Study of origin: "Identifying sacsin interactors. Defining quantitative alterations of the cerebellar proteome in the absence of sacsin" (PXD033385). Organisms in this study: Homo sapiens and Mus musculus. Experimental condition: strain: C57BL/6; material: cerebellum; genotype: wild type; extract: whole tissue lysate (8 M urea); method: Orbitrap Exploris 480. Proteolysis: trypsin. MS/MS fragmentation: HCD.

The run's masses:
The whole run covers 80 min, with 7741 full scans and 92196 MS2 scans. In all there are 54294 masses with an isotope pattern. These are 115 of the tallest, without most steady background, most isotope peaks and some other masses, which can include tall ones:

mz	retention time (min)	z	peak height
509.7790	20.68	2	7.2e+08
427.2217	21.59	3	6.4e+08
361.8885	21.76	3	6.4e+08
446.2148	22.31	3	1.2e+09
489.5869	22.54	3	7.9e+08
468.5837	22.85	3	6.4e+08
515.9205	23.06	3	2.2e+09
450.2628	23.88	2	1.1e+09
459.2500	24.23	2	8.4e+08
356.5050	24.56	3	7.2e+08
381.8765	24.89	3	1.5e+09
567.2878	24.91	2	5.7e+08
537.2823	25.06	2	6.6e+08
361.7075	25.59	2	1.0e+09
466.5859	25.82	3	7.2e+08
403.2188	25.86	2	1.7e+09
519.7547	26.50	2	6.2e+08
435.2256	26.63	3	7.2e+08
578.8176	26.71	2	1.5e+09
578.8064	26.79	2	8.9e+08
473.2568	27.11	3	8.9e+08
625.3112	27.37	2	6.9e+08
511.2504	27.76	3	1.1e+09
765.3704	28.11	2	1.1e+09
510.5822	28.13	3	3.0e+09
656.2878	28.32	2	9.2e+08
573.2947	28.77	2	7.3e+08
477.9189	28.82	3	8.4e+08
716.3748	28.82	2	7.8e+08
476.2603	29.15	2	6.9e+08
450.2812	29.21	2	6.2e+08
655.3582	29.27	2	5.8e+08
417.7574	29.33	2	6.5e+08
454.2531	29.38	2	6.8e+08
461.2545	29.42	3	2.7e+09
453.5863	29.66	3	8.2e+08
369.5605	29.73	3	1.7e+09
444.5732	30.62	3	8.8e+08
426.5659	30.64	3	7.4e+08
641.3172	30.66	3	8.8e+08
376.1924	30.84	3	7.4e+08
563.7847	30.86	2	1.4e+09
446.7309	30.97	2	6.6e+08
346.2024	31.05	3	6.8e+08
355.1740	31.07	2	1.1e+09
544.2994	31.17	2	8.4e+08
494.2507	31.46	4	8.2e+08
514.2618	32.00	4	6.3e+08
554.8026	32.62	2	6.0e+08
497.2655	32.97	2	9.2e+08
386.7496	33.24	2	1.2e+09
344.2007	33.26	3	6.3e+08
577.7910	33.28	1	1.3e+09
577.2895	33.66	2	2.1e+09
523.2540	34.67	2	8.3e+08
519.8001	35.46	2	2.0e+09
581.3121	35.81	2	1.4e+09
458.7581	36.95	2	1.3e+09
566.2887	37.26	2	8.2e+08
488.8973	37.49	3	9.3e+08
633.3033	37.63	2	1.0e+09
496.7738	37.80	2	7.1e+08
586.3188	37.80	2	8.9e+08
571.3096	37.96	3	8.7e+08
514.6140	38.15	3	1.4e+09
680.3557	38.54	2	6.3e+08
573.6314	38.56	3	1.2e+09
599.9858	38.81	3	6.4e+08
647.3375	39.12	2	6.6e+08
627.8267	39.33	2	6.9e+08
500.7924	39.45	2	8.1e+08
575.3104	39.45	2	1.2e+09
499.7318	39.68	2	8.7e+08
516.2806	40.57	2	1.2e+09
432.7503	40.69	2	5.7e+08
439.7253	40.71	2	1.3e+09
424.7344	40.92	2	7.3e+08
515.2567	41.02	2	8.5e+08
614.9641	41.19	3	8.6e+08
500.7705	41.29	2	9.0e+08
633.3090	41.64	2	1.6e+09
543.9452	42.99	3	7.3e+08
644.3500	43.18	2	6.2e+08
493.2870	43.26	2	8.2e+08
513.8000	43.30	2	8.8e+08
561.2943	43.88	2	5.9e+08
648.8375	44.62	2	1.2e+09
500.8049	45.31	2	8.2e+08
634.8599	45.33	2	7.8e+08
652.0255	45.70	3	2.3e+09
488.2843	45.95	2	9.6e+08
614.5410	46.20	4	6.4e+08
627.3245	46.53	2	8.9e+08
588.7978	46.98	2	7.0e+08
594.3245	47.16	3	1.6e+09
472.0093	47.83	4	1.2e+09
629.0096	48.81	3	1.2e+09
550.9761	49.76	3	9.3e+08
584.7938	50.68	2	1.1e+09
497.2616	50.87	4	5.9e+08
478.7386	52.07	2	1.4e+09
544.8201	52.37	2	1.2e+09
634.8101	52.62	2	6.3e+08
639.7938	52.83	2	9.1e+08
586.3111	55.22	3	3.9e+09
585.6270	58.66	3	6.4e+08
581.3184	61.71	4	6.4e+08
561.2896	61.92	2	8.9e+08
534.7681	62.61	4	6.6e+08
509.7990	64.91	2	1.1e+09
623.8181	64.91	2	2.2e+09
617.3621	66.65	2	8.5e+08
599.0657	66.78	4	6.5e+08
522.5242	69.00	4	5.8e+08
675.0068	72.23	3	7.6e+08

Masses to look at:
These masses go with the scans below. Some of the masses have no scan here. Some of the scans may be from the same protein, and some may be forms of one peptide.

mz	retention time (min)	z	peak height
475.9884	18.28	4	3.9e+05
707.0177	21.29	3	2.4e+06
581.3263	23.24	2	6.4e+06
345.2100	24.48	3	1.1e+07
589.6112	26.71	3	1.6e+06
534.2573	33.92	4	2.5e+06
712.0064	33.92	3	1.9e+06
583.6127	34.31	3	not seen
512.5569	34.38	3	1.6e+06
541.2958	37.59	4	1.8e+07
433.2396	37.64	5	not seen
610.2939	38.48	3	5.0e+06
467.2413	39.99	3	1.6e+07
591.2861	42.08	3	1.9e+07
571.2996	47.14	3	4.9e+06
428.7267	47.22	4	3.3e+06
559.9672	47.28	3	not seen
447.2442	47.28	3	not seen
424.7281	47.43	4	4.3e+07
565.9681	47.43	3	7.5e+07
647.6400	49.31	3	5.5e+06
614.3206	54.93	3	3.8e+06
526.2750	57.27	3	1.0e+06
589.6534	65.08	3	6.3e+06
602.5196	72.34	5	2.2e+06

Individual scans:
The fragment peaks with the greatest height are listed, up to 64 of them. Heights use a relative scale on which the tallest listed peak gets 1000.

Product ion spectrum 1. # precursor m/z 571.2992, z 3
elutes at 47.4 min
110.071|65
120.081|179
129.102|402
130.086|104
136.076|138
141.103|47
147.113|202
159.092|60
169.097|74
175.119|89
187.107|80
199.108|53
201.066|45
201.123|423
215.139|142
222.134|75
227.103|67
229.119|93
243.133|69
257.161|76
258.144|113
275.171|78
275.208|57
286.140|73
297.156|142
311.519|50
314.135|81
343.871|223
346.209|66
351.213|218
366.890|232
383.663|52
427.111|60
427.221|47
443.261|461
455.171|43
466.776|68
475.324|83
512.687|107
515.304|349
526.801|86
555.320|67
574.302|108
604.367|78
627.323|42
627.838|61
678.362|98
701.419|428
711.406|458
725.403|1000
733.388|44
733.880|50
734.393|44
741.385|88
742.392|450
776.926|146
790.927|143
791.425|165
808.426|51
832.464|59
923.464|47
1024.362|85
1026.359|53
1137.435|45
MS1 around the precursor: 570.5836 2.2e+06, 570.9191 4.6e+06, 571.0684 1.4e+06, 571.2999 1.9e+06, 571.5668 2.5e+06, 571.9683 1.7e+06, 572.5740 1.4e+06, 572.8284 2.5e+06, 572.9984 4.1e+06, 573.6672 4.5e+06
First choice: DLGATW[Oxidation]VVLGHSERR (high, 90%)
From: Triosephosphate isomerase (Tpi1, P17751)
Fragment annotation: 110.071 is imm(H) | 159.092 is imm(W) | 175.119 is y(1) | 201.123 is a(2) | 229.119 is b(2) | 258.144 is a(3) | 286.140 is b(3) | 526.801 is y(9)²⁺ | 574.302 is b(11)-H2O²⁺ | 627.838 is y(10)²⁺ | 678.362 is y(11)²⁺ | 733.388 is y(13)-H2O²⁺ | 733.880 is y(13)-NH3²⁺ | 742.392 is y(13)²⁺

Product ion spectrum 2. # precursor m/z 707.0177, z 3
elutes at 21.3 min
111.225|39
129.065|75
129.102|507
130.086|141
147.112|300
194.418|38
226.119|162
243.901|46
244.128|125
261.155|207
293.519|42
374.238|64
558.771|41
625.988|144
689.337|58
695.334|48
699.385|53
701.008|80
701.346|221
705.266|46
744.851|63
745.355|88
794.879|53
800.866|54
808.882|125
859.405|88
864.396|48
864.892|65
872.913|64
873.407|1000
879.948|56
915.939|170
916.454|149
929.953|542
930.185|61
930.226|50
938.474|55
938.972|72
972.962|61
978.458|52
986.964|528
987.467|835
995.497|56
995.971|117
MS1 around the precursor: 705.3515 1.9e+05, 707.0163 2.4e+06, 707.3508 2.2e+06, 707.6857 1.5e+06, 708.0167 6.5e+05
First choice: GADTSSADRQTRLEGAEINK (high, 90%)
From: Kinesin-like protein KIF2A (Kif2a, P28740)
Fragment annotation: 129.065 is b(2) | 129.102 is y(1)-H2O | 130.086 is y(1)-NH3 | 147.112 is y(1) | 244.128 is y(2)-NH3 | 261.155 is y(2) | 374.238 is y(3) | 625.988 is y(17)³⁺ | 701.008 is p-H2O³⁺ | 701.346 is p-NH3³⁺ | 705.266 is b(8) | 744.851 is b(14)²⁺ | 745.355 is b(14)²⁺ isotope | 808.882 is b(16)²⁺ | 864.396 is b(17)-H2O²⁺ | 864.892 is b(17)-NH3²⁺ | 873.407 is b(17)²⁺ | 929.953 is b(18)²⁺ | 938.474 is y(17)²⁺ | 938.972 is y(17)²⁺ isotope | 978.458 is b(19)-NH3²⁺ | 986.964 is b(19)²⁺ | 987.467 is y(18)-NH3²⁺

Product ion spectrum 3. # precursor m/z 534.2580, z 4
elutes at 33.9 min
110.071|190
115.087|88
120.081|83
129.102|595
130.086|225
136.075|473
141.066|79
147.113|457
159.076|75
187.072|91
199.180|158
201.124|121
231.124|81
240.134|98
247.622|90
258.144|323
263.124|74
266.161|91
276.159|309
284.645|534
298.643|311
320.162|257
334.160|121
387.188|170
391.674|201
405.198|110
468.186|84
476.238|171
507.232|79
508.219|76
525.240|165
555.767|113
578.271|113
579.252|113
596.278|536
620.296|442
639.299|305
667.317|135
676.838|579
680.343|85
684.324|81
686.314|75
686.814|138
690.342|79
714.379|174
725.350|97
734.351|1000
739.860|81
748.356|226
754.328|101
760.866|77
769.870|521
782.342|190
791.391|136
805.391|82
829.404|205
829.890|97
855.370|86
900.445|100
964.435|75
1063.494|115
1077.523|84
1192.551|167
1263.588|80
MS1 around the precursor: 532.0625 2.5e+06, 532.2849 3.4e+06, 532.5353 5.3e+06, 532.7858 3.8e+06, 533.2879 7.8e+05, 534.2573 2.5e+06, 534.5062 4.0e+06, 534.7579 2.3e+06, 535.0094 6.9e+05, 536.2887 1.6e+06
First choice: KHDSGAADLERVTDYAEEK (very high, 99%)
From: Huntingtin-interacting protein K (Hypk, Q9CR41)
Fragment annotation: 110.071 is imm(H) | 129.102 is y(1)-H2O | 130.086 is y(1)-NH3 | 136.075 is imm(Y) | 147.113 is y(1) | 159.076 is int. AD-CO | 187.072 is int. AD | 201.124 is int. VT | 258.144 is y(2)-H2O | 263.124 is b(5)²⁺ | 266.161 is b(2) | 276.159 is y(2) | 298.643 is b(6)²⁺ | 334.160 is b(7)²⁺ | 387.188 is y(3)-H2O | 391.674 is b(8)²⁺ | 405.198 is y(3) | 476.238 is y(4) | 507.232 is b(5)-H2O | 508.219 is b(5)-NH3 | 525.240 is b(5) | 578.271 is b(6)-H2O | 579.252 is b(6)-NH3 | 596.278 is b(6) | 620.296 is y(10)²⁺ | 639.299 is y(5) | 667.317 is b(7) | 676.838 is y(11)²⁺ | 725.350 is y(12)-H2O²⁺ | 734.351 is y(12)²⁺ | 748.356 is b(14)²⁺ | 754.328 is y(6) | 760.866 is y(13)-H2O²⁺ | 769.870 is y(13)²⁺ | 782.342 is b(8) | 805.391 is y(14)²⁺ | 829.890 is b(15)²⁺ | 855.370 is y(7)

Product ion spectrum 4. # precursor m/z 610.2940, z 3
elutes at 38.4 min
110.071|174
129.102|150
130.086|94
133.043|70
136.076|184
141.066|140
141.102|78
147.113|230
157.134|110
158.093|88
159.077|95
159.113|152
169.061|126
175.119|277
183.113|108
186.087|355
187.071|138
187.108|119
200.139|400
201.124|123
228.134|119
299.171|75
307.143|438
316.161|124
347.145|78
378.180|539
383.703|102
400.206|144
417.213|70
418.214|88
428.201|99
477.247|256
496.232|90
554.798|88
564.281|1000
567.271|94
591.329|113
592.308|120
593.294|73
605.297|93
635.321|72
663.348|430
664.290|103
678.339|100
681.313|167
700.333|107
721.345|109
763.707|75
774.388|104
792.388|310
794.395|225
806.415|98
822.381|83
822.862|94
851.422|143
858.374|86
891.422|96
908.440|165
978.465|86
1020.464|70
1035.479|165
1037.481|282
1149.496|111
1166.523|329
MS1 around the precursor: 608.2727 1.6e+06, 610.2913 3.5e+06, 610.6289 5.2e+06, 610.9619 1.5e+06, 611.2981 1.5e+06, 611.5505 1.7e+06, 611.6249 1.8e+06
First choice: ANLMHNLGGEEVSVAC[Carbamidomethyl]K (very high, 99%)
From: Alpha-2-HS-glycoprotein (Ahsg, P29699)
Fragment annotation: 110.071 is imm(H) | 129.102 is y(1)-H2O | 130.086 is y(1)-NH3 | 133.043 is imm(C(cam)) | 147.113 is y(1) | 158.093 is a(2) | 159.077 is int. GE-CO | 159.113 is int. VS-CO | 169.061 is b(2)-NH3 | 186.087 is b(2) | 187.071 is int. GE | 187.108 is int. VS | 200.139 is int. NL-CO | 228.134 is int. NL | 299.171 is b(3) | 307.143 is y(2) | 378.180 is y(3) | 477.247 is y(4) | 496.232 is int. NLMH | 564.281 is y(5) | 567.271 is b(5) | 663.348 is y(6) | 664.290 is b(6)-NH3 | 681.313 is b(6) | 700.333 is y(13)²⁺ | 774.388 is y(7)-H2O | 792.388 is y(7) | 794.395 is b(7) | 851.422 is b(8) | 908.440 is b(9) | 1020.464 is b(10)-NH3 | 1035.479 is y(10) | 1037.481 is b(10) | 1149.496 is b(11)-NH3 | 1166.523 is b(11)

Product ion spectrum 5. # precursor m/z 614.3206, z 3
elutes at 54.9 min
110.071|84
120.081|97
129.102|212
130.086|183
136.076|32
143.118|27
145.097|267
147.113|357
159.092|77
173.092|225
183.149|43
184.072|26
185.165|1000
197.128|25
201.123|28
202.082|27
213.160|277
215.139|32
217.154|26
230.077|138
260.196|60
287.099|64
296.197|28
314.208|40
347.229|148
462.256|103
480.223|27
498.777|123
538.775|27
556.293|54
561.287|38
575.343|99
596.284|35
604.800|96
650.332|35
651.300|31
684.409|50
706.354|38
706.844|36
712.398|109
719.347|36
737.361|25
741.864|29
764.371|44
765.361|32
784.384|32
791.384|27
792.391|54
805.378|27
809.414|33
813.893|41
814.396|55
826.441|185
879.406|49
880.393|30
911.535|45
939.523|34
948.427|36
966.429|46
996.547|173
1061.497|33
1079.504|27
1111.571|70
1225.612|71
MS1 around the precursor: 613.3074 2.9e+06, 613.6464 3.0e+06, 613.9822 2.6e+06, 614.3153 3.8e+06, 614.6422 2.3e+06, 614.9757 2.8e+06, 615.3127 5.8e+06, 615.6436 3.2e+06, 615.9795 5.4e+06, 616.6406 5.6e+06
First choice: not identified

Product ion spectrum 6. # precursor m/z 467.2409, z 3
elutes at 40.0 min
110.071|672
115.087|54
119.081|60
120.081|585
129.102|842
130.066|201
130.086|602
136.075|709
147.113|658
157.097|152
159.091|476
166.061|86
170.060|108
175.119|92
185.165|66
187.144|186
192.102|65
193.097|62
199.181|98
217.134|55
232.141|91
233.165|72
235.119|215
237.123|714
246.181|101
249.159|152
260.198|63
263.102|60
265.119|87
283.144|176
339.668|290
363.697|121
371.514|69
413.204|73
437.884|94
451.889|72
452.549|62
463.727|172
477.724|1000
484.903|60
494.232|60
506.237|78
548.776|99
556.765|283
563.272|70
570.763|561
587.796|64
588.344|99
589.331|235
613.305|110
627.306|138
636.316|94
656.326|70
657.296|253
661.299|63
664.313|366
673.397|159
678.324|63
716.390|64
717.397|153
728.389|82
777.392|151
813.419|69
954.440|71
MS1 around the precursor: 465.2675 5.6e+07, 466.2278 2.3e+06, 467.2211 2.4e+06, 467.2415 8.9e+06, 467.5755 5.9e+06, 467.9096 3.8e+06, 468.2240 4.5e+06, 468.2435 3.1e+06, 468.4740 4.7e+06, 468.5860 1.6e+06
First choice: RRYSDFEWLK (high, 95%)
From: Sorting nexin-12 (Snx12, O70493)
Fragment annotation: 120.081 is imm(F) | 129.102 is y(1)-H2O | 130.086 is y(1)-NH3 | 136.075 is imm(Y) | 147.113 is y(1) | 159.091 is imm(W) | 260.198 is y(2) | 263.102 is int. DF | 339.668 is b(5)²⁺ | 413.204 is b(6)²⁺ | 477.724 is b(7)²⁺ | 570.763 is b(8)²⁺ | 613.305 is y(9)-H2O²⁺ | 627.306 is b(9)²⁺ | 661.299 is b(5)-NH3 | 678.324 is b(5) | 954.440 is b(7)

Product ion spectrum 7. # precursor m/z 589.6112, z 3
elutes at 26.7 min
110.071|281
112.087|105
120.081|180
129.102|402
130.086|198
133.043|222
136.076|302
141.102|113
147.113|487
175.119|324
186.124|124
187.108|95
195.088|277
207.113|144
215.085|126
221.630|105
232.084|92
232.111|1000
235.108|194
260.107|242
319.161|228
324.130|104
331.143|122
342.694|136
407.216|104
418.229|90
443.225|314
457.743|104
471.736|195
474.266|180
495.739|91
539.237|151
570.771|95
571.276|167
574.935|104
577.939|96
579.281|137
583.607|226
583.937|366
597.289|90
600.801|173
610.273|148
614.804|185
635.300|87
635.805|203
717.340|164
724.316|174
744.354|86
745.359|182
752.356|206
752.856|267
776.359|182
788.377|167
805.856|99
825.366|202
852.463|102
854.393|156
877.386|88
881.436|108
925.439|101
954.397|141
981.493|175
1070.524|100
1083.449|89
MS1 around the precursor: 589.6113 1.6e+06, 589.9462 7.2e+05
First choice: RRELEEETNAFNCR (very high, 99%)
From: Septin-8 (Septin8, Q8CHH9)
Fragment annotation: 112.087 is imm(R-NH3) | 120.081 is imm(F) | 175.119 is y(1) | 221.630 is b(3)²⁺ | 342.694 is b(5)²⁺ | 407.216 is b(6)²⁺ | 471.736 is b(7)²⁺ | 539.237 is y(4) | 570.771 is b(9)-NH3²⁺ | 579.281 is b(9)²⁺ | 583.607 is p-H2O³⁺ | 583.937 is p-NH3³⁺ | 610.273 is y(5) | 614.804 is b(10)²⁺ | 724.316 is y(6) | 745.359 is b(12)²⁺ | 805.856 is y(13)²⁺ | 825.366 is y(7) | 925.439 is b(7)-NH3 | 954.397 is y(8) | 1083.449 is y(9)

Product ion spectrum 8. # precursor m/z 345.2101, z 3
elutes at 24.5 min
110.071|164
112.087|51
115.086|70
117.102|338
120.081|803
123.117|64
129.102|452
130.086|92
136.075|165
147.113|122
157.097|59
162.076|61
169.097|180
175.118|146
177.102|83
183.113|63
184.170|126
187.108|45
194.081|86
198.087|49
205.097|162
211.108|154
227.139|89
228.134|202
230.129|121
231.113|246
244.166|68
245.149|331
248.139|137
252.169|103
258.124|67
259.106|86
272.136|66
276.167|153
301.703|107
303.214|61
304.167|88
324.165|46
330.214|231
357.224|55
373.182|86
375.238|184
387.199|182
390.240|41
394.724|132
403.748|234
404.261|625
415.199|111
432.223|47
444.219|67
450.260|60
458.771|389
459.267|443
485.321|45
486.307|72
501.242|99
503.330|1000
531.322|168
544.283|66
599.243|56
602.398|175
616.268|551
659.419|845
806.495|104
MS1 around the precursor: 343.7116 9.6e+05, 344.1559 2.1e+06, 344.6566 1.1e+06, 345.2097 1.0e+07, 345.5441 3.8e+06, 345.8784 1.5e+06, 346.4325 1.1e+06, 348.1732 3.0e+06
First choice: VQFGVVTRK (very high, 99%)
From: Hepatocyte growth factor-regulated tyrosine kinase substrate (Hgs, Q99LI8)
Fragment annotation: 112.087 is imm(R-NH3) | 120.081 is imm(F) | 129.102 is y(1)-H2O | 130.086 is y(1)-NH3 | 147.113 is y(1) | 157.097 is int. GV | 177.102 is int. FG-CO | 205.097 is int. FG | 211.108 is b(2)-NH3 | 228.134 is b(2) | 252.169 is y(4)²⁺ | 301.703 is y(5)²⁺ | 303.214 is y(2) | 304.167 is int. FGV | 330.214 is y(6)²⁺ | 357.224 is int. VTR | 403.748 is y(7)²⁺ | 404.261 is y(3) | 415.199 is b(4)-NH3 | 432.223 is b(4) | 458.771 is y(8)-H2O²⁺ | 459.267 is y(8)-NH3²⁺ | 485.321 is y(4)-H2O | 486.307 is y(4)-NH3 | 503.330 is y(4) | 602.398 is y(5) | 659.419 is y(6) | 806.495 is y(7)

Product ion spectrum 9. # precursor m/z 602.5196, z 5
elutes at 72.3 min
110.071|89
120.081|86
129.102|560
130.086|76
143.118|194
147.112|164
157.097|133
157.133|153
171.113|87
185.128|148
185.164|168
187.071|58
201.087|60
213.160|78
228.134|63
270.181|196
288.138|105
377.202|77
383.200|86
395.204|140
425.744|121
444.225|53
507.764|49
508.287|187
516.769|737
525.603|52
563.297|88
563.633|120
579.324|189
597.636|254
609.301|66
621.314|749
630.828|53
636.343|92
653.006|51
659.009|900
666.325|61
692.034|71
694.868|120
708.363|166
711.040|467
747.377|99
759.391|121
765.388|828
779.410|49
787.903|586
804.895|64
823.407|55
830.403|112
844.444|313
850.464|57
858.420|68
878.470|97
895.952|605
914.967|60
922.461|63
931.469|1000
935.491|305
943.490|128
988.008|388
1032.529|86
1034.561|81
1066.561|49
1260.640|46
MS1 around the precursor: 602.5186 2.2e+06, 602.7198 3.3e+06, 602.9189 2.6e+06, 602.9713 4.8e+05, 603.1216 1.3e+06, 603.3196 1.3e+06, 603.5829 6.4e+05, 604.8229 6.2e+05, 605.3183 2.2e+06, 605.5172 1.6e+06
First choice: VSHALAEGLGVIACIGEKLDEREAGITEK (very high, 99%)
From: Triosephosphate isomerase (Tpi1, P17751)
Fragment annotation: 110.071 is imm(H) | 129.102 is y(1)-H2O | 130.086 is y(1)-NH3 | 143.118 is int. GL-CO | 147.112 is y(1) | 157.097 is int. GV | 157.133 is int. AL-CO | 171.113 is int. GL | 185.128 is int. AL | 185.164 is int. VI-CO | 187.071 is int. EG | 201.087 is int. AE | 213.160 is int. VI | 228.134 is int. GLG | 270.181 is int. LGV | 288.138 is int. IAC | 377.202 is y(3) | 383.200 is b(8)²⁺ | 395.204 is b(4) | 507.764 is y(9)-H2O²⁺ | 508.287 is b(5) | 516.769 is y(9)²⁺ | 525.603 is y(14)³⁺ | 563.297 is y(15)³⁺ | 563.633 is y(15)³⁺ isotope | 579.324 is b(6) | 597.636 is y(16)³⁺ | 621.314 is y(17)³⁺ | 630.828 is y(11)²⁺ | 659.009 is y(18)³⁺ | 692.034 is y(19)³⁺ | 694.868 is y(12)²⁺ | 708.363 is b(7) | 711.040 is y(20)³⁺ | 759.391 is y(13)²⁺ | 765.388 is b(8) | 787.903 is y(14)²⁺ | 844.444 is y(15)²⁺ | 878.470 is b(9) | 895.952 is y(16)²⁺ | 922.461 is y(17)-H2O²⁺ | 931.469 is y(17)²⁺ | 935.491 is b(10) | 988.008 is y(18)²⁺ | 1032.529 is y(9) | 1034.561 is b(11) | 1260.640 is y(11)

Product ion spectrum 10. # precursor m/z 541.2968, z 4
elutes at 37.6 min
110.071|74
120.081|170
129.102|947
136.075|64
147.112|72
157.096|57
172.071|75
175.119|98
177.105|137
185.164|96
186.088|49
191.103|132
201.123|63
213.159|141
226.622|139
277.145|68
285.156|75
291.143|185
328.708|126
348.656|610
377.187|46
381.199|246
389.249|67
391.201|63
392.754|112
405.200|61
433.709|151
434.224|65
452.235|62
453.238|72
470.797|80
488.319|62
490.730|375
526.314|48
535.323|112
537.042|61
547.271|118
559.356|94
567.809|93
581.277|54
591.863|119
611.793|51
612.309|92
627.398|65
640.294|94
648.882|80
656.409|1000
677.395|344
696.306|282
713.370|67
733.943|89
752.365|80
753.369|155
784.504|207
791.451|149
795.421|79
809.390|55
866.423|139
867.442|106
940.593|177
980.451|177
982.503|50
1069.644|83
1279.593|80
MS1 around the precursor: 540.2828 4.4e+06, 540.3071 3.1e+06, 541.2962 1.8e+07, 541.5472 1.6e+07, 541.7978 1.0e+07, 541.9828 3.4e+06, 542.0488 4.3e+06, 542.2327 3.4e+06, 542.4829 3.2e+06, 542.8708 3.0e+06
First choice: RSHAEDLGNLEGVKPAVLTR (very high, 99%)
From: Band 3 anion transport protein (Slc4a1, P04919)
Fragment annotation: 110.071 is imm(H) | 129.102 is int. GV-CO | 157.096 is int. GV | 172.071 is int. GN | 175.119 is y(1) | 185.164 is int. VL-CO | 191.103 is b(3)²⁺ | 213.159 is int. VL | 226.622 is b(4)²⁺ | 285.156 is int. LGN | 291.143 is b(5)²⁺ | 328.708 is y(6)²⁺ | 348.656 is b(6)²⁺ | 381.199 is b(3) | 389.249 is y(3) | 392.754 is y(7)²⁺ | 405.200 is b(7)²⁺ | 433.709 is b(8)²⁺ | 434.224 is b(4)-H2O | 452.235 is b(4) | 470.797 is y(9)²⁺ | 488.319 is y(4) | 490.730 is b(9)²⁺ | 526.314 is y(10)-H2O²⁺ | 535.323 is y(10)²⁺ | 537.042 is p-NH3⁴⁺ | 547.271 is b(10)²⁺ | 559.356 is y(5) | 581.277 is b(5) | 591.863 is y(11)²⁺ | 611.793 is b(11)²⁺ | 648.882 is y(12)²⁺ | 656.409 is y(6) | 677.395 is y(13)²⁺ | 696.306 is b(6) | 733.943 is y(14)²⁺ | 784.504 is y(7) | 791.451 is y(15)²⁺ | 809.390 is b(7) | 940.593 is y(9) | 980.451 is b(9) | 1069.644 is y(10) | 1279.593 is b(12)

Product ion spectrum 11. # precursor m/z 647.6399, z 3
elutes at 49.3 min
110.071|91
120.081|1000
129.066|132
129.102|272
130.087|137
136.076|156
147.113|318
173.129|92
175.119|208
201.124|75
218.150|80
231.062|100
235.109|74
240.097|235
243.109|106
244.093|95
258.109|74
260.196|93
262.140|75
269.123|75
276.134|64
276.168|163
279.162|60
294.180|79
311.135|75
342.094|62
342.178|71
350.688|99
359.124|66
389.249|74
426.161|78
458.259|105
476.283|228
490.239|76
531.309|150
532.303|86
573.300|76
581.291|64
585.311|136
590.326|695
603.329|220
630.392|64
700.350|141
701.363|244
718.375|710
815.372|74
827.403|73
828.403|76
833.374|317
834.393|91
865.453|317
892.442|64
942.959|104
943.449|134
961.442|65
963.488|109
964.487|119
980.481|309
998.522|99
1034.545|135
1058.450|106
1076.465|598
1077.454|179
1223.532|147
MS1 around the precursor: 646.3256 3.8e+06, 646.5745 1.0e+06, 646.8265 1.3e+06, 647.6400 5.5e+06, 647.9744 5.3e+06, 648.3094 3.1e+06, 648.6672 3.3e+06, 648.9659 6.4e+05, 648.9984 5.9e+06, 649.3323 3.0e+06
First choice: ERFGIDDQDFQNSLTR (very high, 99%)
From: Phosphatidylinositol 5-phosphate 4-kinase type-2 alpha (Pip4k2a, O70172)
Fragment annotation: 120.081 is imm(F) | 173.129 is int. SL-CO | 175.119 is y(1) | 201.124 is int. SL | 231.062 is int. DD | 243.109 is int. QN | 244.093 is int. DQ | 269.123 is b(2)-NH3 | 276.134 is int. FQ | 276.168 is y(2) | 350.688 is y(6)-H2O²⁺ | 389.249 is y(3) | 476.283 is y(4) | 490.239 is b(4) | 573.300 is y(5)-NH3 | 585.311 is b(5)-H2O | 590.326 is y(5) | 603.329 is b(5) | 700.350 is b(6)-H2O | 701.363 is y(6)-NH3 | 718.375 is y(6) | 815.372 is b(7)-H2O | 828.403 is y(14)²⁺ | 833.374 is b(7) | 865.453 is y(7) | 961.442 is b(8) | 980.481 is y(8) | 1058.450 is b(9)-H2O | 1076.465 is b(9) | 1223.532 is b(10)

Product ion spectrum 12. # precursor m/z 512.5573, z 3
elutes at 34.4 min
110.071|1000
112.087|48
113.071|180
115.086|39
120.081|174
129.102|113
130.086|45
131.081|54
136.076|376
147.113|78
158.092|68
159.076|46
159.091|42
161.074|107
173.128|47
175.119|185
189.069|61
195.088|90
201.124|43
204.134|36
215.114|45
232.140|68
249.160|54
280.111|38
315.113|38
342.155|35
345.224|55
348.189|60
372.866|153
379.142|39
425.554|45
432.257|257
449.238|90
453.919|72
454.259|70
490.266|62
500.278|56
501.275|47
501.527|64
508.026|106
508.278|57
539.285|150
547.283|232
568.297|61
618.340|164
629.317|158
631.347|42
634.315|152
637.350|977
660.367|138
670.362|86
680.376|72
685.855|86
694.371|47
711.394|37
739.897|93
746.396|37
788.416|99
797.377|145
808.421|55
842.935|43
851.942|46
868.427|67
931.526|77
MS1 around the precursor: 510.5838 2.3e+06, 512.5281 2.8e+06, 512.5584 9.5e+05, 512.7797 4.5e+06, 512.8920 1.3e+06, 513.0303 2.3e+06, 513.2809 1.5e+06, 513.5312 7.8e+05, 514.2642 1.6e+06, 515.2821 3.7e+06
First choice: GMATC[Carbamidomethyl]FAYGQTGSGK (very high, 99%)
From: Kinesin-like protein KIF2A (Kif2a, P28740) (or a close relative)
Fragment annotation: 120.081 is imm(F) | 129.102 is y(1)-H2O | 130.086 is y(1)-NH3 | 136.076 is imm(Y) | 147.113 is y(1) | 161.074 is a(2) | 189.069 is b(2) | 204.134 is y(2) | 348.189 is y(4) | 449.238 is y(5) | 634.315 is y(7) | 797.377 is y(8)

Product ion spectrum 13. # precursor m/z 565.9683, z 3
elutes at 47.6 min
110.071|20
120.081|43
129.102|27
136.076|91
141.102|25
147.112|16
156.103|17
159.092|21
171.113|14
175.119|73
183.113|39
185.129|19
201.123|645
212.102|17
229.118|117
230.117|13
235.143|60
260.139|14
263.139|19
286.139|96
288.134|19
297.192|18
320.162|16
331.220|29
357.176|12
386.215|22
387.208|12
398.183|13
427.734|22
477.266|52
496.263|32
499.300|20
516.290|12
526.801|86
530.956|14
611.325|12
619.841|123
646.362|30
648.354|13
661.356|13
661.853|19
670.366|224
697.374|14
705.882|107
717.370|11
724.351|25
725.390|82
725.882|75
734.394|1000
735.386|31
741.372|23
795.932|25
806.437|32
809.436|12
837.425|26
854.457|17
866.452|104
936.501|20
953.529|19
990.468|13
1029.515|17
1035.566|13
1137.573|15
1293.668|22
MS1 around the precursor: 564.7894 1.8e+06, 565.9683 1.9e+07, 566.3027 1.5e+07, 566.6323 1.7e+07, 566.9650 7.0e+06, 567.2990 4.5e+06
Compared with scan 1, this peptide measures about 15.99 Da lighter. The peaks in common include that scan's b(2), b(3), y(1) and y(9)²⁺. Moved by the same mass, divided by the ion's charge: that scan's y(10)²⁺ to 619.841, y(11)²⁺ to 670.366, y(13)²⁺ to 734.394.
First choice: DLGATWVVLGHSERR (very high, 99%)
From: Triosephosphate isomerase (Tpi1, P17751)
Fragment annotation: 110.071 is imm(H) | 159.092 is imm(W) | 171.113 is int. LG | 175.119 is y(1) | 201.123 is a(2) | 229.118 is b(2) | 260.139 is int. TW-CO | 286.139 is b(3) | 288.134 is int. TW | 331.220 is y(2) | 357.176 is b(4) | 427.734 is y(7)²⁺ | 477.266 is y(8)²⁺ | 526.801 is y(9)²⁺ | 611.325 is y(10)-NH3²⁺ | 619.841 is y(10)²⁺ | 661.356 is y(11)-H2O²⁺ | 661.853 is y(11)-NH3²⁺ | 670.366 is y(11)²⁺ | 697.374 is y(12)-NH3²⁺ | 705.882 is y(12)²⁺ | 724.351 is y(6)-NH3 | 725.390 is y(13)-H2O²⁺ | 725.882 is y(13)-NH3²⁺ | 734.394 is y(13)²⁺ | 741.372 is y(6) | 837.425 is y(7)-NH3 | 854.457 is y(7) | 936.501 is y(8)-NH3 | 953.529 is y(8) | 1035.566 is y(9)-NH3

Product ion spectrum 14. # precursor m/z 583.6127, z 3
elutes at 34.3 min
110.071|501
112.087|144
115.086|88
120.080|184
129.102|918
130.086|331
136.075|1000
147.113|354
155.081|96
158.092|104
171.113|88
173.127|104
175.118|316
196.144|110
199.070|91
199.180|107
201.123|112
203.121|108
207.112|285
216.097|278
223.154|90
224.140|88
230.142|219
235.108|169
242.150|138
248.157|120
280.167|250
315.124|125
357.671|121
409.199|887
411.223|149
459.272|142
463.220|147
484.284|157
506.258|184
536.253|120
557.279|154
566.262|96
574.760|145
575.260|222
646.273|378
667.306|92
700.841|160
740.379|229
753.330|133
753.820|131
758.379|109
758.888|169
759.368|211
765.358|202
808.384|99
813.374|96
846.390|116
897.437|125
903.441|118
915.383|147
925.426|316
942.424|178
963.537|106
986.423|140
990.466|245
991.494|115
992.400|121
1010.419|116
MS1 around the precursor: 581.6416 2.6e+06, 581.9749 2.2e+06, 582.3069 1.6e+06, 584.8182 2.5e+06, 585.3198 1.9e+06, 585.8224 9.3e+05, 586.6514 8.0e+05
First choice: TRGC[Carbamidomethyl]NGLSYSLEYTK (very high, 99%)
From: Iron-sulfur cluster assembly 1 homolog, mitochondrial (Isca1, Q9D924)
Fragment annotation: 112.087 is imm(R-NH3) | 129.102 is y(1)-H2O | 130.086 is y(1)-NH3 | 136.075 is imm(Y) | 147.113 is y(1) | 158.092 is b(3)²⁺ | 248.157 is y(2) | 315.124 is b(6)-NH3²⁺ | 411.223 is y(3) | 646.273 is b(6) | 740.379 is y(6) | 759.368 is b(7) | 846.390 is b(8) | 903.441 is y(7) | 990.466 is y(8)

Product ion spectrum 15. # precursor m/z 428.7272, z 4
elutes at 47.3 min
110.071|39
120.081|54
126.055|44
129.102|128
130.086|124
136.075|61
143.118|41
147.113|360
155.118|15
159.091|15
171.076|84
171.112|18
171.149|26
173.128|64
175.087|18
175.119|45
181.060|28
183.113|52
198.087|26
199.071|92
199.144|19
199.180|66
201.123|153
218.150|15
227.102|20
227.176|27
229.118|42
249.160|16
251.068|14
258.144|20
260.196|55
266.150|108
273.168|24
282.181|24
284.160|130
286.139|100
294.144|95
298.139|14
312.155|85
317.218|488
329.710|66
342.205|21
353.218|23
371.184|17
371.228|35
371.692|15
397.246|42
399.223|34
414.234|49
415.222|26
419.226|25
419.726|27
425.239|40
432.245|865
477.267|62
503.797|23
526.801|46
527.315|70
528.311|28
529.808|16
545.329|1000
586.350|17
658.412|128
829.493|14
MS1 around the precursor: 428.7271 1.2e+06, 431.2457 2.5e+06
First choice: DLGATW[Oxidation]VVLGHSERR (low, 40%)
From: Triosephosphate isomerase (Tpi1, P17751), if the peptide is right
Fragment annotation: 110.071 is imm(H) | 159.091 is imm(W) | 175.119 is y(1) | 201.123 is a(2) | 229.118 is b(2) | 258.144 is a(3) | 286.139 is b(3) | 477.267 is y(8)²⁺ | 526.801 is y(9)²⁺

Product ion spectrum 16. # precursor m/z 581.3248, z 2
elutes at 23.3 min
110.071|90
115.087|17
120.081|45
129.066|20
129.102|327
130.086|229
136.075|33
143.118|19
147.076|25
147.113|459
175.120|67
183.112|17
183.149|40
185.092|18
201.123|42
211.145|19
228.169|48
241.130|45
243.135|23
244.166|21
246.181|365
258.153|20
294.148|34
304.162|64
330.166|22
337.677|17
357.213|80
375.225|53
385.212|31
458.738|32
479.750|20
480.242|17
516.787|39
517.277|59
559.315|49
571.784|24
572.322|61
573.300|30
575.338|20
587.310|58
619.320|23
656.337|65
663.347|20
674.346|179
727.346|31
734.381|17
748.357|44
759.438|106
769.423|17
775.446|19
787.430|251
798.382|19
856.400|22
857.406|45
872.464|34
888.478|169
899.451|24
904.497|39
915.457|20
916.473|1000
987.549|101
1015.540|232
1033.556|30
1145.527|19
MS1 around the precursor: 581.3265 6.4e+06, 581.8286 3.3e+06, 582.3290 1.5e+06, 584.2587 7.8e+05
First choice: TRETVSIEVK (very high, 99%)
From: Methyl-CpG-binding protein 2 (Mecp2, Q9Z2D6)
Fragment annotation: 129.102 is y(1)-H2O | 130.086 is y(1)-NH3 | 147.113 is y(1) | 183.112 is int. TV-H2O | 201.123 is int. TV | 228.169 is y(2)-H2O | 241.130 is b(2)-NH3 | 243.135 is int. IE | 246.181 is y(2) | 258.153 is b(2) | 330.166 is int. ETV | 337.677 is b(6)²⁺ | 357.213 is y(3)-H2O | 375.225 is y(3) | 385.212 is b(7)-H2O²⁺ | 458.738 is b(8)²⁺ | 559.315 is a(5) | 572.322 is p-H2O²⁺ | 575.338 is y(5) | 587.310 is b(5) | 656.337 is b(6)-H2O | 674.346 is b(6) | 759.438 is a(7) | 769.423 is b(7)-H2O | 787.430 is b(7) | 888.478 is a(8) | 899.451 is b(8)-NH3 | 904.497 is y(8) | 916.473 is b(8) | 987.549 is a(9) | 1015.540 is b(9)

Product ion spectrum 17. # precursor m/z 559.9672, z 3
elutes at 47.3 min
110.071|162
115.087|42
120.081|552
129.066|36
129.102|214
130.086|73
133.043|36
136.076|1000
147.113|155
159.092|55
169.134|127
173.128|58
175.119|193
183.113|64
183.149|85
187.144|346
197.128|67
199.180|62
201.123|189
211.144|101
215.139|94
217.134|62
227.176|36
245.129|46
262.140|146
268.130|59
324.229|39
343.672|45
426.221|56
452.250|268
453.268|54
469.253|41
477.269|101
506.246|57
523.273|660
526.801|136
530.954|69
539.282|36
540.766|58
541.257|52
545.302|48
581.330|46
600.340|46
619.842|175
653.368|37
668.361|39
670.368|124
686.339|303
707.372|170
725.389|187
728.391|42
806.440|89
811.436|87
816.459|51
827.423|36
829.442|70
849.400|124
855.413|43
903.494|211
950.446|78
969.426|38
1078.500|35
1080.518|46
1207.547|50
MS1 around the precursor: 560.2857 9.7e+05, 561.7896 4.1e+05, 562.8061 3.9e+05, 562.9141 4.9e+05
First choice: none found

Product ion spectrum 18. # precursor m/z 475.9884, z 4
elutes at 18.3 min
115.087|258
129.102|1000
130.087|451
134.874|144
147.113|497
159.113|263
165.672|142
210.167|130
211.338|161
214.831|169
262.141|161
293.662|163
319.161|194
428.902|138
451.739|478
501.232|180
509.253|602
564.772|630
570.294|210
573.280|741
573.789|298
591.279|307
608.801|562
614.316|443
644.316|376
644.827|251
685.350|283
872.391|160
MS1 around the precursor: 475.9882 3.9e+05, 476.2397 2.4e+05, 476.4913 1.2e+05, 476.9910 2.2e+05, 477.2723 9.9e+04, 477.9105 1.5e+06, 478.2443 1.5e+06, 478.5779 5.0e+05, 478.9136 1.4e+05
First choice: IKEDGAAAQDGRLQEGDK (high, 90%)
From: Synaptojanin-2-binding protein (Synj2bp, Q9D6K5)
Fragment annotation: 129.102 is y(1)-H2O | 130.087 is y(1)-NH3 | 147.113 is y(1) | 262.141 is y(2) | 319.161 is y(3) | 451.739 is y(8)²⁺ | 509.253 is y(9)²⁺ | 564.772 is y(10)-NH3²⁺ | 573.280 is y(10)²⁺ | 608.801 is y(11)²⁺ | 614.316 is b(6) | 644.316 is y(12)²⁺ | 685.350 is b(7)

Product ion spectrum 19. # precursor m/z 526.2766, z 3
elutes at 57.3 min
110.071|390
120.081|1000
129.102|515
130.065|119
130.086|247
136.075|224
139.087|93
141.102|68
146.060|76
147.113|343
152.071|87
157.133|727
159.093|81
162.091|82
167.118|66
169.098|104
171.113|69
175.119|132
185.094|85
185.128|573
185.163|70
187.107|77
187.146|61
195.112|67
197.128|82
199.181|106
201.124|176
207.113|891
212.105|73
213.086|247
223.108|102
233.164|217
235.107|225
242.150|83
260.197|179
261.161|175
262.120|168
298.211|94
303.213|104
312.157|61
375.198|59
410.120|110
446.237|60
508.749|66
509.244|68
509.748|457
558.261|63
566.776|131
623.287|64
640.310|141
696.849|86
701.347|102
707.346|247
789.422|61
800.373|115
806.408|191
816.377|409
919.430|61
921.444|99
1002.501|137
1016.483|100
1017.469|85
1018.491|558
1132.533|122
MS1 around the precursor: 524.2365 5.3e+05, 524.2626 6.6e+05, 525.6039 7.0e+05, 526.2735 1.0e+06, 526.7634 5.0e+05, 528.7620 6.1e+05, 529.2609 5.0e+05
First choice: LALFNPDVSW[Oxidation]DRK (moderate, 70%)
From: Cytochrome c oxidase subunit NDUFA4 (Ndufa4, Q62425), if the peptide is right
Fragment annotation: 120.081 is imm(F) | 129.102 is y(1)-H2O | 130.086 is y(1)-NH3 | 147.113 is y(1) | 157.133 is a(2) | 159.093 is imm(W) | 167.118 is b(2)-H2O | 169.098 is int. VS-H2O | 185.094 is int. PD-CO | 185.128 is b(2) | 187.107 is int. VS | 212.105 is int. NP | 213.086 is int. PD | 233.164 is int. LF-CO | 261.161 is int. LF | 262.120 is int. FN | 298.211 is b(3) | 303.213 is y(2) | 312.157 is int. PDV | 446.237 is int. ALFN | 509.748 is y(8)²⁺ | 558.261 is y(9)-NH3²⁺ | 566.776 is y(9)²⁺ | 640.310 is y(10)²⁺ | 696.849 is y(11)²⁺ | 707.346 is y(5) | 806.408 is y(6) | 921.444 is y(7) | 1018.491 is y(8) | 1132.533 is y(9)

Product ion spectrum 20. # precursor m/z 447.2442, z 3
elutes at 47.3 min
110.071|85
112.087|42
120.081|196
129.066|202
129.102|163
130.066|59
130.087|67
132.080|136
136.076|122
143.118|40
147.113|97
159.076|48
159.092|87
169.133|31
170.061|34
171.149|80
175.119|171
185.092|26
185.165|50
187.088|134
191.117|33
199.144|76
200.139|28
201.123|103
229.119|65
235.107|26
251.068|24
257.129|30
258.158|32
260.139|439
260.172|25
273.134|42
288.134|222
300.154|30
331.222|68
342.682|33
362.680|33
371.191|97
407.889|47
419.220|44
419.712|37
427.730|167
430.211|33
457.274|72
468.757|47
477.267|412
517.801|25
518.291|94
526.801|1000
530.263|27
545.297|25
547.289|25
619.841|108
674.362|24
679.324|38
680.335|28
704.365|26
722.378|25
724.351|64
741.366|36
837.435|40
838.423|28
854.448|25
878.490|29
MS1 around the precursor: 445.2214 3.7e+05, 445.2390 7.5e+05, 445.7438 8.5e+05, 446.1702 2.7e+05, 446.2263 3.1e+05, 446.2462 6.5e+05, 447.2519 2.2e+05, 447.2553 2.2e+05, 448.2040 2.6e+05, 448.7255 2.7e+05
Against scan 13, the neutral mass is about 356.17 Da lighter. Shared peaks include that scan's y(1), y(2), y(6), y(7), y(7)²⁺, y(8)²⁺, y(9)²⁺ and y(10)²⁺.
First choice: TWVVLGHSERR (very high, 99%)
From: Triosephosphate isomerase (Tpi1, P17751)
Fragment annotation: 110.071 is imm(H) | 112.087 is imm(R-NH3) | 159.092 is imm(W) | 171.149 is int. VV-CO | 175.119 is y(1) | 199.144 is int. VV | 260.139 is a(2) | 288.134 is b(2) | 331.222 is y(2) | 342.682 is y(5)²⁺ | 362.680 is y(6)-NH3²⁺ | 371.191 is y(6)²⁺ | 419.220 is y(7)-NH3²⁺ | 427.730 is y(7)²⁺ | 468.757 is y(8)-NH3²⁺ | 477.267 is y(8)²⁺ | 517.801 is y(9)-H2O²⁺ | 518.291 is y(9)-NH3²⁺ | 526.801 is y(9)²⁺ | 530.263 is y(4)-NH3 | 547.289 is y(4) | 619.841 is y(10)²⁺ | 724.351 is y(6)-NH3 | 741.366 is y(6) | 837.435 is y(7)-NH3 | 854.448 is y(7)

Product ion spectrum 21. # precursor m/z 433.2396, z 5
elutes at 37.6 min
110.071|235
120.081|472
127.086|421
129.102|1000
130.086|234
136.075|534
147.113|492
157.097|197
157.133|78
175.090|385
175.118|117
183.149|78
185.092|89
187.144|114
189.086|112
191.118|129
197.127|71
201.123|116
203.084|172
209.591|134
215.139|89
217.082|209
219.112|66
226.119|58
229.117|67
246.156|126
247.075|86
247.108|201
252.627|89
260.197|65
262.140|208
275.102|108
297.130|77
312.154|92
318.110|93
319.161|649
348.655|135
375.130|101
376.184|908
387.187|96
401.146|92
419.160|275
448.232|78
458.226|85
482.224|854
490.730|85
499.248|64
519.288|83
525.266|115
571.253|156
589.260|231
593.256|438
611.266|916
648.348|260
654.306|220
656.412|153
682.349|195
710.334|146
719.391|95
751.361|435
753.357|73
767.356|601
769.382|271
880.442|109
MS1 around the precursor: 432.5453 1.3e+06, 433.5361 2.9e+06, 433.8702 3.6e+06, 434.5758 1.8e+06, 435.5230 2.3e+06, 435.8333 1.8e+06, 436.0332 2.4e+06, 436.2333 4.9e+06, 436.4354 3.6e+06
The same neutral mass as scan 10, at another charge and at about the same time. The peaks in common include that scan's b(6)²⁺, b(9)²⁺, y(1) and y(6).
First choice: RSHAEDLGNLEGVKPAVLTR (low, 60%)
From: Band 3 anion transport protein (Slc4a1, P04919), if the peptide is right
Fragment annotation: 110.071 is imm(H) | 175.118 is y(1) | 348.655 is b(6)²⁺ | 482.224 is b(9)-NH3²⁺ | 490.730 is b(9)²⁺ | 656.412 is y(6)
Probable co-eluting peptide: AMDTLGVEYGDK, charge 3, m/z 433.54; its peaks: 147.113 is y(1) | 203.084 is b(2) | 262.140 is y(2) | 318.110 is b(3) | 319.161 is y(3) | 419.160 is b(4) | 611.266 is y(5) | 710.334 is y(6) | 767.356 is y(7) | 880.442 is y(8)

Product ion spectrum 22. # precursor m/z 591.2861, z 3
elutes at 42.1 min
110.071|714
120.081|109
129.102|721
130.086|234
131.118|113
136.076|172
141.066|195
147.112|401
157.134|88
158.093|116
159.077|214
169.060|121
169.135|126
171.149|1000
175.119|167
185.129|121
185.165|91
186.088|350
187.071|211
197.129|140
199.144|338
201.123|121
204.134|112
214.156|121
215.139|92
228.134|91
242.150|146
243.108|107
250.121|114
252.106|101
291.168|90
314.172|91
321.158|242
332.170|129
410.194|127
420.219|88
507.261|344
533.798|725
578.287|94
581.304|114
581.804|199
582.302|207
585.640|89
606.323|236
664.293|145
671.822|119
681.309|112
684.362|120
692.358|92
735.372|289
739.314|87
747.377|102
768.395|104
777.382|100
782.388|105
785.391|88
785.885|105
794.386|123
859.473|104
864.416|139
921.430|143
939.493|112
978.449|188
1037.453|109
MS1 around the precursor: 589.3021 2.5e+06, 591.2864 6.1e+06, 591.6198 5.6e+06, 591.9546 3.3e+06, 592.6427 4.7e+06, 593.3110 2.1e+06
Against scan 4, the neutral mass is about 57.02 Da lighter. Recurring here: scan 4's b(2), b(6), b(7) and y(1). Shifted by that mass: scan 4's y(2) to 250.121, y(3) to 321.158, y(4) to 420.219, y(5) to 507.261, y(6) to 606.323.
First choice: ANLMHNLGGEEVSVACK (very high, 99%)
From: Alpha-2-HS-glycoprotein (Ahsg, P29699)
Fragment annotation: 110.071 is imm(H) | 129.102 is y(1)-H2O | 130.086 is y(1)-NH3 | 147.112 is y(1) | 158.093 is a(2) | 169.060 is b(2)-NH3 | 186.088 is b(2) | 228.134 is int. LGG | 250.121 is y(2) | 321.158 is y(3) | 420.219 is y(4) | 507.261 is y(5) | 606.323 is y(6) | 664.293 is b(6)-NH3 | 671.822 is y(13)²⁺ | 681.309 is b(6) | 735.372 is y(7) | 777.382 is b(7)-NH3 | 794.386 is b(7) | 864.416 is y(8) | 921.430 is y(9) | 978.449 is y(10)

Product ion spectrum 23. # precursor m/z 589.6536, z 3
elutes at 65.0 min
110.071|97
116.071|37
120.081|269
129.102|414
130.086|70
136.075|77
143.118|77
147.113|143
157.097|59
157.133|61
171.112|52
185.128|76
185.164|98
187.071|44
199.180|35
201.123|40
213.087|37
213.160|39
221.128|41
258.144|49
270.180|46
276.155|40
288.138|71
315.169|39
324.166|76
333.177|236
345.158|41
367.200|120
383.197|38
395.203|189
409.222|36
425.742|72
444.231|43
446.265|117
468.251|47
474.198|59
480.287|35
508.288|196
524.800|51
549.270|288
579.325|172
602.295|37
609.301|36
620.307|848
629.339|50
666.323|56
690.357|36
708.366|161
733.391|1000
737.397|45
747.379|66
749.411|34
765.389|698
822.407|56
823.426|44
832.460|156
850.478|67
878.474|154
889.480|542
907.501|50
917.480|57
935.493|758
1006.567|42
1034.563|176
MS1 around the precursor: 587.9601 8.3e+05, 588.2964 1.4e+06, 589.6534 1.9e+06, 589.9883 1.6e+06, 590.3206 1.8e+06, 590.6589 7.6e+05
Compared with scan 9, this peptide measures about 1241.62 Da lighter. Recurring here: that scan's b(6), b(7), b(8), b(8)²⁺, b(9), b(10), b(11) and y(1). Moved by the same mass, divided by the ion's charge: scan 9's y(18)²⁺ to 367.200 (y(7)²⁺ here).
First choice: VSHALAEGLGVIACIGEK (very high, 99%)
From: Triosephosphate isomerase (Tpi1, P17751)
Fragment annotation: 110.071 is imm(H) | 129.102 is y(1)-H2O | 130.086 is y(1)-NH3 | 143.118 is int. GL-CO | 147.113 is y(1) | 157.097 is int. GV | 157.133 is int. AL-CO | 171.112 is int. GL | 185.128 is int. AL | 185.164 is int. VI-CO | 187.071 is int. EG | 213.160 is int. VI | 258.144 is y(2)-H2O | 270.180 is int. LGV | 276.155 is y(2) | 288.138 is int. IAC | 315.169 is y(3)-H2O | 324.166 is b(3) | 333.177 is y(3) | 345.158 is int. ACIG | 367.200 is y(7)²⁺ | 383.197 is b(8)²⁺ | 395.203 is b(4) | 409.222 is int. SHAL | 446.265 is y(4) | 468.251 is b(10)²⁺ | 508.288 is b(5) | 549.270 is y(5) | 579.325 is b(6) | 602.295 is y(6)-H2O | 620.307 is y(6) | 690.357 is b(7)-H2O | 708.366 is b(7) | 733.391 is y(7) | 737.397 is b(16)-H2O²⁺ | 747.379 is b(8)-H2O | 765.389 is b(8) | 832.460 is y(8) | 850.478 is a(9) | 878.474 is b(9) | 889.480 is y(9) | 907.501 is a(10) | 917.480 is b(10)-H2O | 935.493 is b(10) | 1006.567 is a(11) | 1034.563 is b(11)

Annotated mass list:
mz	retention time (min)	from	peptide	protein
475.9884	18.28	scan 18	IKEDGAAAQDGRLQEGDK	Synj2bp
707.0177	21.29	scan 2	GADTSSADRQTRLEGAEINK	Kif2a
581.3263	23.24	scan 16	TRETVSIEVK	Mecp2
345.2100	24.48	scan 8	VQFGVVTRK	Hgs
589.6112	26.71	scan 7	RRELEEETNAFNCR	Septin8
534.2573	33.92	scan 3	KHDSGAADLERVTDYAEEK	Hypk
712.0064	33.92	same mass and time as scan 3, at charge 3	KHDSGAADLERVTDYAEEK	Hypk
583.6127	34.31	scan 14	TRGC[Carbamidomethyl]NGLSYSLEYTK	Isca1
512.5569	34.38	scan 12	GMATC[Carbamidomethyl]FAYGQTGSGK	Kif2a (or a close relative)
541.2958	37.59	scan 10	RSHAEDLGNLEGVKPAVLTR	Slc4a1
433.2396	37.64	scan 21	RSHAEDLGNLEGVKPAVLTR (uncertain)	Slc4a1, if the peptide is right
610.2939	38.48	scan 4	ANLMHNLGGEEVSVAC[Carbamidomethyl]K	Ahsg
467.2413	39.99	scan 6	RRYSDFEWLK	Snx12
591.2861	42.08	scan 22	ANLMHNLGGEEVSVACK	Ahsg
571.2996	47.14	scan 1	DLGATW[Oxidation]VVLGHSERR	Tpi1
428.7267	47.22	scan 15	DLGATW[Oxidation]VVLGHSERR (only a guess)	Tpi1, if the peptide is right
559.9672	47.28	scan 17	unknown	-
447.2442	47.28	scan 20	TWVVLGHSERR	Tpi1
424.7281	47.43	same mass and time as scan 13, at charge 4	DLGATWVVLGHSERR	Tpi1
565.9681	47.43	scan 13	DLGATWVVLGHSERR	Tpi1
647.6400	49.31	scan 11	ERFGIDDQDFQNSLTR	Pip4k2a
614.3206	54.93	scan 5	unknown	-
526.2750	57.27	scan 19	LALFNPDVSW[Oxidation]DRK (uncertain)	Ndufa4, if the peptide is right
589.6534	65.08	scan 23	VSHALAEGLGVIACIGEK	Tpi1
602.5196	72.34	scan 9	VSHALAEGLGVIACIGEKLDEREAGITEK	Tpi1

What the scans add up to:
- Scans 1, 9, 13, 20 and 23: 4 peptides of Triosephosphate isomerase (Tpi1, P17751). These scans cover residues 86-100 and 114-142 of its 249 residues. Scan 15 may belong here too.
- Scans 2 and 12: 2 peptides of Kinesin-like protein KIF2A (Kif2a, P28740). These scans cover residues 304-318 and 463-482 of its 705 residues. 1 of the peptides could also come from a close relative.